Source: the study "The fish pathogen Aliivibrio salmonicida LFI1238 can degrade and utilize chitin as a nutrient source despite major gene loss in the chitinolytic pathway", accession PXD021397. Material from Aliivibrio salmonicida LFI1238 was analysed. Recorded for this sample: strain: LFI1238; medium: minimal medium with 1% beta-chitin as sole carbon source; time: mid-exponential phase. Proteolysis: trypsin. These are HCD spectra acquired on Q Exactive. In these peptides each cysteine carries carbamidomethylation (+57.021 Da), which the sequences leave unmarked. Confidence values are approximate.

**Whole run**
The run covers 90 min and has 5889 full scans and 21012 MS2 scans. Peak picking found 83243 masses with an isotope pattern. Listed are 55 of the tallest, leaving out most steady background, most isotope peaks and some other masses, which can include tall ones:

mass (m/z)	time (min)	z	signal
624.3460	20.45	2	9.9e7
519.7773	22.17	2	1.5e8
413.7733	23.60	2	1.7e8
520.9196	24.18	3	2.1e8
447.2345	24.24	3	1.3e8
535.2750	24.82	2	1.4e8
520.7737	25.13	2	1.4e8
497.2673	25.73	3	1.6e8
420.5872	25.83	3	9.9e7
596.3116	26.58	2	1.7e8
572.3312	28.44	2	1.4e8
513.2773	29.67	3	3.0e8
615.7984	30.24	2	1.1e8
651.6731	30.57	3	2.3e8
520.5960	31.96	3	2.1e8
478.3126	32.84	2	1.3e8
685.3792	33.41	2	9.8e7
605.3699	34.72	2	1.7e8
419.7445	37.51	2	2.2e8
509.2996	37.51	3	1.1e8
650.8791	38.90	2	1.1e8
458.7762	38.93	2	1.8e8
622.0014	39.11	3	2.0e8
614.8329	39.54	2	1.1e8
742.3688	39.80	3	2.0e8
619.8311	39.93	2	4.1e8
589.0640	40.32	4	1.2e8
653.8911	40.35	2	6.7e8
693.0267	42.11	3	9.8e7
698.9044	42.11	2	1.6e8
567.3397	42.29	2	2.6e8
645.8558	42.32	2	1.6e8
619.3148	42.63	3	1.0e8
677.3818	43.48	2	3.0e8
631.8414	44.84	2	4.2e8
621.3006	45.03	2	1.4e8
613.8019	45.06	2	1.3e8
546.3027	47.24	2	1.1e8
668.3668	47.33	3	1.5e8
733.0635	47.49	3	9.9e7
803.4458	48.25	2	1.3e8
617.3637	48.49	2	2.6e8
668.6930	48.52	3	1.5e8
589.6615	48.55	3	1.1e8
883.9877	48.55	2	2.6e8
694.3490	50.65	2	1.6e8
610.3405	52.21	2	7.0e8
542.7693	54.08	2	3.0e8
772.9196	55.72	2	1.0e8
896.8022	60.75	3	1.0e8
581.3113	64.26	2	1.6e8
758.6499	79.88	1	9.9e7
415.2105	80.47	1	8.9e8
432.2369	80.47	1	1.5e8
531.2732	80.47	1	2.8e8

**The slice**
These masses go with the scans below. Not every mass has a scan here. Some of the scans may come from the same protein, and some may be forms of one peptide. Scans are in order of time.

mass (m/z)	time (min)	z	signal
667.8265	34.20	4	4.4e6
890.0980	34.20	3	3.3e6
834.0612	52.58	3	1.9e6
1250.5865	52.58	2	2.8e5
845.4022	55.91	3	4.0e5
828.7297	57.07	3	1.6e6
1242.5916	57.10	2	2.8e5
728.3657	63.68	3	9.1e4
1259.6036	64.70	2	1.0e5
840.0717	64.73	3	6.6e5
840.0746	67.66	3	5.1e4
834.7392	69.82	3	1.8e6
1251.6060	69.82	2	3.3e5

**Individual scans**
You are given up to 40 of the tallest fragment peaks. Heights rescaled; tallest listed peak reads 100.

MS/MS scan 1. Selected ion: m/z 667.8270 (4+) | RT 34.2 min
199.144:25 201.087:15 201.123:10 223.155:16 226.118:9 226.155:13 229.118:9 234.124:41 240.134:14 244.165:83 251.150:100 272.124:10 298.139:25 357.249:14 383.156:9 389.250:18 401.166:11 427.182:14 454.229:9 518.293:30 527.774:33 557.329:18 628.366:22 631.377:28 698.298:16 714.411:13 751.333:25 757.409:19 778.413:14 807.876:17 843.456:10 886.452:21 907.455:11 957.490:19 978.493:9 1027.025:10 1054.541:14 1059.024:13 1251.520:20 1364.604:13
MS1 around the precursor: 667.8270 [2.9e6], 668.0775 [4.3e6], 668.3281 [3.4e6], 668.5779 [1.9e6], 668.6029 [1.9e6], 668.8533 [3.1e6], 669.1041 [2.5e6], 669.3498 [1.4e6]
Top candidate: IHPGEAM[+15.9949]DKDLYDLPAEEAAEIPK
Est. probability: 90%
Other contenders: none in contention
Source protein: Glutamine synthetase (glnA, B6EGQ9)
Assignments:
y2+: 244.165
y3+: 357.249
y5+: 557.329
y6+: 628.366
y7+: 757.409
y8+: 886.452
y9+: 957.490
y10+: 1054.541
y10++: 527.774
b2+: 251.150
b13++: 751.333
b14++: 807.876
y2-H2O+: 226.155
a2+: 223.155
int EA: 201.087
int DL-CO: 201.123
int DL: 229.118
int EAA: 272.124
int PAE: 298.139
int AEEA: 401.166
int PAEE: 427.182

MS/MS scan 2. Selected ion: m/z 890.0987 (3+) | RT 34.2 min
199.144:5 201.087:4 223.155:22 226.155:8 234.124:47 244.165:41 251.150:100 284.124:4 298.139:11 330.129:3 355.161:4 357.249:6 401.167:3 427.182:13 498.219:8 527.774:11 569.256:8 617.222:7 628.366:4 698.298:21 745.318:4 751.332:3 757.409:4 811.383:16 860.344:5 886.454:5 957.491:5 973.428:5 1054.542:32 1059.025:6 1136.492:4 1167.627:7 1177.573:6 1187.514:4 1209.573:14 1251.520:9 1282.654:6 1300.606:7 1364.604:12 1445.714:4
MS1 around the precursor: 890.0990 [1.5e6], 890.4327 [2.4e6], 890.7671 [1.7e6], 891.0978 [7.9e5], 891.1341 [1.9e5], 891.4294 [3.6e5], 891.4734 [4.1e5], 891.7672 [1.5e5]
Same neutral mass as scan 1, at another charge and at about the same time. The peaks in common include scan 1's y2+, y3+, y6+, y7+, y8+, y9+, y10+ and y10++.
Top candidate: IHPGEAM[+15.9949]DKDLYDLPAEEAAEIPK
Est. probability: 90%
Other contenders: none in contention
Source protein: Glutamine synthetase (glnA, B6EGQ9)
Assignments:
y2+: 244.165
y3+: 357.249
y6+: 628.366
y7+: 757.409
y8+: 886.454
y9+: 957.491
y10+: 1054.542
y10++: 527.774
y11+: 1167.627
y12+: 1282.654
y13+: 1445.714
y22++: 1209.573
b2+: 251.150
b13++: 751.332
y2-H2O+: 226.155
y22-CH4SO++: 1177.573
a2+: 223.155
int EA: 201.087
int PGE: 284.124
int PAE: 298.139
int AEE: 330.129
int PGEA: 355.161
int AEEA: 401.167
int PAEE: 427.182
int PAEEA: 498.219
int PAEEAA: 569.256
int PGEAM[+15.9949]D: 617.222

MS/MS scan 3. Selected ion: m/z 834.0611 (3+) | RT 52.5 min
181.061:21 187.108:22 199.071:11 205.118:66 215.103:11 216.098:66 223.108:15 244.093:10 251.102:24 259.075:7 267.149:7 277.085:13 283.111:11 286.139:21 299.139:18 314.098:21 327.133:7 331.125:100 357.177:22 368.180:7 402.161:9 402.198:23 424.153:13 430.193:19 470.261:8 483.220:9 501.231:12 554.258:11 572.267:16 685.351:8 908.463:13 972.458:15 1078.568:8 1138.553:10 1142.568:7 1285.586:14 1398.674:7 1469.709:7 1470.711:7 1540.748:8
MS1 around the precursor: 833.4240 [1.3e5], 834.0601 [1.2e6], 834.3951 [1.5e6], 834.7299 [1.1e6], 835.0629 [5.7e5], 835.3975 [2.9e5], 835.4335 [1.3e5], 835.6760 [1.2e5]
Top candidate: SQDVAAINTAVHPLEFEM[+15.9949]YYSV
Est. probability: 90%
Other contenders: none in contention
Source protein: Glutamine synthetase (glnA, B6EGQ9)
Assignments:
y2+: 205.118
y3+: 368.180
b2+: 216.098
b3+: 331.125
b4+: 430.193
b5+: 501.231
b6+: 572.267
b7+: 685.351
y2-H2O+: 187.108
b2-NH3+: 199.071
b3-NH3+: 314.098
b5-H2O+: 483.220
b6-H2O+: 554.258
a4+: 402.198
int DV: 215.103
int YS-CO: 223.108
int QD: 244.093
int YS: 251.102
int EM[+15.9949]-H2O: 259.075
int EM[+15.9949]: 277.085
int DVA: 286.139
int YY-CO: 299.139
int YY: 327.133
int DVAA: 357.177
int FEM[+15.9949]: 424.153

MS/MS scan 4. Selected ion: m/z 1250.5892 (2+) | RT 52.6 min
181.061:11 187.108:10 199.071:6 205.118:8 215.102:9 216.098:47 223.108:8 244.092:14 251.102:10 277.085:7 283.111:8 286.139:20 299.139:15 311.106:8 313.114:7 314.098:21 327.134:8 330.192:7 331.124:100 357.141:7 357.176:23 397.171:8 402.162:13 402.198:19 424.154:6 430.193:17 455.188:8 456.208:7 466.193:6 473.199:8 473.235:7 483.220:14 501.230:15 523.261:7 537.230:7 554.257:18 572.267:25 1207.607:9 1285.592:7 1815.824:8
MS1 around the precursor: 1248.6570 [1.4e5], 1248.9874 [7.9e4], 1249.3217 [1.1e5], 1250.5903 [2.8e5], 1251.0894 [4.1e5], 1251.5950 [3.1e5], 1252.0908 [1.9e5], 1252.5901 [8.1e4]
Same neutral mass as scan 3, in a different charge state and at about the same time. The peaks in common include scan 3's b2+, b3+, b4+, b5+, b6+ and y2+.
Top candidate: SQDVAAINTAVHPLEFEM[+15.9949]YYSV
Est. probability: 90%
Other contenders: none in contention
Source protein: Glutamine synthetase (glnA, B6EGQ9)
Assignments:
y2+: 205.118
y15+: 1815.824
b2+: 216.098
b3+: 331.124
b4+: 430.193
b5+: 501.230
b6+: 572.267
b12+: 1207.607
y2-H2O+: 187.108
b2-NH3+: 199.071
b3-H2O+: 313.114
b3-NH3+: 314.098
b5-H2O+: 483.220
b6-H2O+: 554.257
a4+: 402.198
a5+: 473.235
int DV: 215.102
int YS-CO: 223.108
int QD: 244.092
int YS: 251.102
int EM[+15.9949]: 277.085
int M[+15.9949]Y-CO: 283.111
int DVA: 286.139
int YY-CO: 299.139
int M[+15.9949]Y: 311.106
int YY: 327.134
int DVAA: 357.176
int FEM[+15.9949]: 424.154

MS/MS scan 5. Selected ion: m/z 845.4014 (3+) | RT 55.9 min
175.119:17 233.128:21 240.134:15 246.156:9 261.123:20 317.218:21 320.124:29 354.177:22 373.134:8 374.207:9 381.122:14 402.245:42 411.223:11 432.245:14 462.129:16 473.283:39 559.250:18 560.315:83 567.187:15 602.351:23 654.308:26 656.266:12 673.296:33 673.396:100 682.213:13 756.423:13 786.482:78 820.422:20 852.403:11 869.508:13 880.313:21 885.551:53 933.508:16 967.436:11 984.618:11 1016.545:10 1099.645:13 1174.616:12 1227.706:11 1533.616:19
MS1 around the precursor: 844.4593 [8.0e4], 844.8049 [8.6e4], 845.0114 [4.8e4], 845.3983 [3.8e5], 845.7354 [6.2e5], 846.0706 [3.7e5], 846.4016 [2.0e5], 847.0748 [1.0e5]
Top candidate: FGDPAANPYLSYSAM[+15.9949]LM[+15.9949]AGLDGIK
Est. probability: 90%
Other contenders: none in contention
Source protein: Glutamine synthetase (glnA, B6EGQ9)
Assignments:
y3+: 317.218
y4+: 432.245
y6+: 602.351
y8+: 820.422
y9+: 933.508
b3+: 320.124
b6+: 559.250
b7+: 673.296
y8-CH4SO+: 756.423
y9-CH4SO+: 869.508
y10-CH4SO+: 1016.545
y12-CH4SO+: 1174.616
b7-NH3+: 656.266
int PAA: 240.134
int PAAN: 354.177
int PYL: 374.207

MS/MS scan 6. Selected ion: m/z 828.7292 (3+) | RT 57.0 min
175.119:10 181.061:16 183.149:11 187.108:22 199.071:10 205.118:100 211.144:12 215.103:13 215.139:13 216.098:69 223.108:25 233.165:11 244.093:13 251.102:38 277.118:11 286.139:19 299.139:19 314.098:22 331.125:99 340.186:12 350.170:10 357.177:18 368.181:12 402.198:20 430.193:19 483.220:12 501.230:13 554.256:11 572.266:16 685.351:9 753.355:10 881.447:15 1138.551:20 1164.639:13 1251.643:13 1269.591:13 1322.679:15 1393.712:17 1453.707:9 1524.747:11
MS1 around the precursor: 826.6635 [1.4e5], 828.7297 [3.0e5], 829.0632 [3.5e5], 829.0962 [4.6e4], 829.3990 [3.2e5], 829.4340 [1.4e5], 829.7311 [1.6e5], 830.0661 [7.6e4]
Relative to scan 3, the neutral mass is about 16.00 Da lighter. Recurring here: scan 3's b2+, b3+, b4+, b5+, b6+, b7+, y2+ and y3+.
Top candidate: SQDVAAINTAVHPLEFEMYYSV
Est. probability: 90%
Other contenders: none in contention
Source protein: Glutamine synthetase (glnA, B6EGQ9)
Assignments:
y2+: 205.118
y3+: 368.181
b2+: 216.098
b3+: 331.125
b4+: 430.193
b5+: 501.230
b6+: 572.266
b7+: 685.351
y2-H2O+: 187.108
y3-H2O+: 350.170
b2-NH3+: 199.071
b3-NH3+: 314.098
b5-H2O+: 483.220
b6-H2O+: 554.256
a4+: 402.198
int PL-CO: 183.149
int PL: 211.144
int DV: 215.103
int YS-CO: 223.108
int QD: 244.093
int YS: 251.102
int EF: 277.118
int DVA: 286.139
int PLE: 340.186
int DVAA: 357.177

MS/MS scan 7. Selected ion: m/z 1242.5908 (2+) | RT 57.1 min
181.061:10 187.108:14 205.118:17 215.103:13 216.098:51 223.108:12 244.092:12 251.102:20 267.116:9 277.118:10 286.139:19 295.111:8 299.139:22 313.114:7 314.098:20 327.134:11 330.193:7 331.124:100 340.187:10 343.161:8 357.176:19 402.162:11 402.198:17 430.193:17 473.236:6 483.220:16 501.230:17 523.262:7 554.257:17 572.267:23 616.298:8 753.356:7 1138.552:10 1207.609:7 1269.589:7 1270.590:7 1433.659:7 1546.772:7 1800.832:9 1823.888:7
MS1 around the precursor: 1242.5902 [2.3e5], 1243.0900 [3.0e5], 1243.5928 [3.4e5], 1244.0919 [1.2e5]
Same neutral mass as scan 6, in a different charge state and at about the same time. Recurring here: scan 6's b2+, b3+, b4+, b5+, b6+ and y2+.
Top candidate: SQDVAAINTAVHPLEFEMYYSV
Est. probability: 90%
Other contenders: none in contention
Source protein: Glutamine synthetase (glnA, B6EGQ9)
Assignments:
y2+: 205.118
b2+: 216.098
b3+: 331.124
b4+: 430.193
b5+: 501.230
b6+: 572.267
b12+: 1207.609
b15+: 1546.772
y2-H2O+: 187.108
b3-H2O+: 313.114
b3-NH3+: 314.098
b5-H2O+: 483.220
b6-H2O+: 554.257
a4+: 402.198
a5+: 473.236
int DV: 215.103
int YS-CO: 223.108
int QD: 244.092
int YS: 251.102
int MY-CO: 267.116
int EF: 277.118
int DVA: 286.139
int MY: 295.111
int YY-CO: 299.139
int YY: 327.134
int PLE: 340.187
int QDV: 343.161
int DVAA: 357.176
int PLEFE: 616.298

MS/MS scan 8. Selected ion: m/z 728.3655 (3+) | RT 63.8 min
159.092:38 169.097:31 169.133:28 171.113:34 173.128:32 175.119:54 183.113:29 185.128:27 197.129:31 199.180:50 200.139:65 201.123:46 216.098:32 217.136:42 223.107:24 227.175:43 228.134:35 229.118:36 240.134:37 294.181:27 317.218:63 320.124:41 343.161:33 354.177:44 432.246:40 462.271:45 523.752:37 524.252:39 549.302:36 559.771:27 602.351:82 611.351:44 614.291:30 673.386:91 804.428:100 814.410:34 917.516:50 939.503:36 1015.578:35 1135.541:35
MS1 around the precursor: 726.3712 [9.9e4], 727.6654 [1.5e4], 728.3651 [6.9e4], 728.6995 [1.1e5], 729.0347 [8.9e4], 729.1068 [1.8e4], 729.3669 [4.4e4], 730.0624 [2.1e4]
Compared with scan 5, this peptide measures about 351.11 Da lighter. Shared peaks include that scan's y3+, y4+ and y6+.
Top candidate: PAANPYLSYSAMLMAGLDGIK
Est. probability: 99%
Other contenders: none in contention
Source protein: Glutamine synthetase (glnA, B6EGQ9)
Assignments:
y3+: 317.218
y4+: 432.246
y6+: 602.351
y7+: 673.386
y8+: 804.428
y9+: 917.516
b2+: 169.097
b3+: 240.134
b4+: 354.177
b6+: 614.291
b8+: 814.410
b11+: 1135.541
int GLDG: 343.161

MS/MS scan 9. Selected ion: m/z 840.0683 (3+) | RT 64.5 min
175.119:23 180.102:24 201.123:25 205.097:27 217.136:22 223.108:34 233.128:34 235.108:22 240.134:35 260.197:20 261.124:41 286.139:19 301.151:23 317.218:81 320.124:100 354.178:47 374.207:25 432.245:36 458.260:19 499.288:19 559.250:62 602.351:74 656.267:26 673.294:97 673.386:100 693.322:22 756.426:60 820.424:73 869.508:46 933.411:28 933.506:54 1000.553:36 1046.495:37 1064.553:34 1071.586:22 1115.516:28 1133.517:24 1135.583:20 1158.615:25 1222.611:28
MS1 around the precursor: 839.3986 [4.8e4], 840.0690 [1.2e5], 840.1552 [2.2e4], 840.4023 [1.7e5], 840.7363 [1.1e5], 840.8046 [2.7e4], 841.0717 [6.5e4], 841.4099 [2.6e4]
Relative to scan 5, this peptide measures about 16.00 Da lighter. Shared peaks include that scan's b3+, b6+, b7+, y3+, y4+, y6+, y8+ and y9+.
Top candidate: FGDPAANPYLSYSAMLM[+15.9949]AGLDGIK
Est. probability: 99%
Other contenders: none in contention
Source protein: Glutamine synthetase (glnA, B6EGQ9)
Assignments:
y2+: 260.197
y3+: 317.218
y4+: 432.245
y6+: 602.351
y7+: 673.386
y8+: 820.424
y9+: 933.506
y10+: 1064.553
y11+: 1135.583
y12+: 1222.611
b2+: 205.097
b3+: 320.124
b6+: 559.250
b7+: 673.294
b9+: 933.411
b10+: 1046.495
b11+: 1133.517
y8-CH4SO+: 756.426
y9-CH4SO+: 869.508
y10-CH4SO+: 1000.553
y11-CH4SO+: 1071.586
y12-CH4SO+: 1158.615
b7-NH3+: 656.267
b11-H2O+: 1115.516
int LS: 201.123
int PY-CO: 233.128
int PAA: 240.134
int PY: 261.124
int GLD: 286.139
int PAAN: 354.178
int PYL: 374.207

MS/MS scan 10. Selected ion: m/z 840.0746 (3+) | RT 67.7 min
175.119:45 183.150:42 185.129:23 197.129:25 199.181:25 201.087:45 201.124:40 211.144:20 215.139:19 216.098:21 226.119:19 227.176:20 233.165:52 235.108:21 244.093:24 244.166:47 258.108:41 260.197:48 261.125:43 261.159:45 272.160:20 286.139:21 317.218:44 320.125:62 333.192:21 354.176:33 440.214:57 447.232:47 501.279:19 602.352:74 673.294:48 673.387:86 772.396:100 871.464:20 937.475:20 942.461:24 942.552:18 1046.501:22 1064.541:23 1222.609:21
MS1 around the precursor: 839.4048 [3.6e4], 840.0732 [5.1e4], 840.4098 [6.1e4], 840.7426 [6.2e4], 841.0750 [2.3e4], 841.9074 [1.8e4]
Top candidate: FGDPAANPYLSYSAMLM[+15.9949]AGLDGIK
Est. probability: 45%
Other contenders: FGDPAANPYLSYSAM[+15.9949]LMAGLDGIK (45%)
Source protein: Glutamine synthetase (glnA, B6EGQ9)
Assignments (top candidate):
y2+: 260.197
y3+: 317.218
y6+: 602.352
y7+: 673.387
y10+: 1064.541
y12+: 1222.609
b3+: 320.125
b7+: 673.294
b10+: 1046.501
int GLD: 286.139
int PAAN: 354.176

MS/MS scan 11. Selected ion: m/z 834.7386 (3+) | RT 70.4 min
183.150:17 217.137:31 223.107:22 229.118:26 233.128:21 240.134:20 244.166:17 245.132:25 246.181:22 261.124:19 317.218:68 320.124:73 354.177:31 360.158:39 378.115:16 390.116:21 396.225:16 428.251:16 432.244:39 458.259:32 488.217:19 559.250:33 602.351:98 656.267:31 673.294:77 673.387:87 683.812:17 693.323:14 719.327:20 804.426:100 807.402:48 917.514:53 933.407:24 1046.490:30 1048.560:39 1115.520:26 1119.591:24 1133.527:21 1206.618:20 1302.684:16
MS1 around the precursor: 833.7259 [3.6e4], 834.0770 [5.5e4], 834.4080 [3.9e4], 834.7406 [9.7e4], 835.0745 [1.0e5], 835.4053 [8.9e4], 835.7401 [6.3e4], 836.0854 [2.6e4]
Relative to scan 9, this peptide measures about 15.99 Da lighter. Shared peaks include that scan's b7+, b9+, b10+, b11+, y3+, y4+, y6+ and y7+. Moved by the same mass: that scan's y8+ to 804.426, y9+ to 917.514, y10+ to 1048.560, y11+ to 1119.591, y12+ to 1206.618.
Top candidate: FGDPAANPYLSYSAMLMAGLDGIK
Est. probability: 99%
Other contenders: none in contention
Source protein: Glutamine synthetase (glnA, B6EGQ9)
Assignments:
y3+: 317.218
y4+: 432.244
y6+: 602.351
y7+: 673.387
y8+: 804.426
y9+: 917.514
y10+: 1048.560
y11+: 1119.591
y12+: 1206.618
b3+: 320.124
b5+: 488.217
b6+: 559.250
b7+: 673.294
b9+: 933.407
b10+: 1046.490
b11+: 1133.527
b7-NH3+: 656.267
b11-H2O+: 1115.520
int ML-CO: 217.137
int LD: 229.118
int PY-CO: 233.128
int PAA: 240.134
int ML: 245.132
int PY: 261.124
int PAAN: 354.177

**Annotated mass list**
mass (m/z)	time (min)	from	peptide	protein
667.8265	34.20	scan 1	IHPGEAM[+15.9949]DKDLYDLPAEEAAEIPK	glnA
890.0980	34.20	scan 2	IHPGEAM[+15.9949]DKDLYDLPAEEAAEIPK	glnA
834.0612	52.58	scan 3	SQDVAAINTAVHPLEFEM[+15.9949]YYSV	glnA
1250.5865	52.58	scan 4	SQDVAAINTAVHPLEFEM[+15.9949]YYSV	glnA
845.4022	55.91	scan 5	FGDPAANPYLSYSAM[+15.9949]LM[+15.9949]AGLDGIK	glnA
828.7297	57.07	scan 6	SQDVAAINTAVHPLEFEMYYSV	glnA
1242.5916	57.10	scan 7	SQDVAAINTAVHPLEFEMYYSV	glnA
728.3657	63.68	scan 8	PAANPYLSYSAMLMAGLDGIK	glnA
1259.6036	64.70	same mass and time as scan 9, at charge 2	FGDPAANPYLSYSAMLM[+15.9949]AGLDGIK	glnA
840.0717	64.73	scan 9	FGDPAANPYLSYSAMLM[+15.9949]AGLDGIK	glnA
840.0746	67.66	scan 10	FGDPAANPYLSYSAMLM[+15.9949]AGLDGIK (site uncertain)	glnA
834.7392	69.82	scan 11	FGDPAANPYLSYSAMLMAGLDGIK	glnA
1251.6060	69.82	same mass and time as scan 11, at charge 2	FGDPAANPYLSYSAMLMAGLDGIK	glnA

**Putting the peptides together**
- Scans 1, 2, 3, 4, 5, 6, 7, 8, 9, 10 and 11: 4 peptides of Glutamine synthetase (glnA, B6EGQ9). These scans cover residues 361-384, 387-410 and 448-469 of its 469 residues.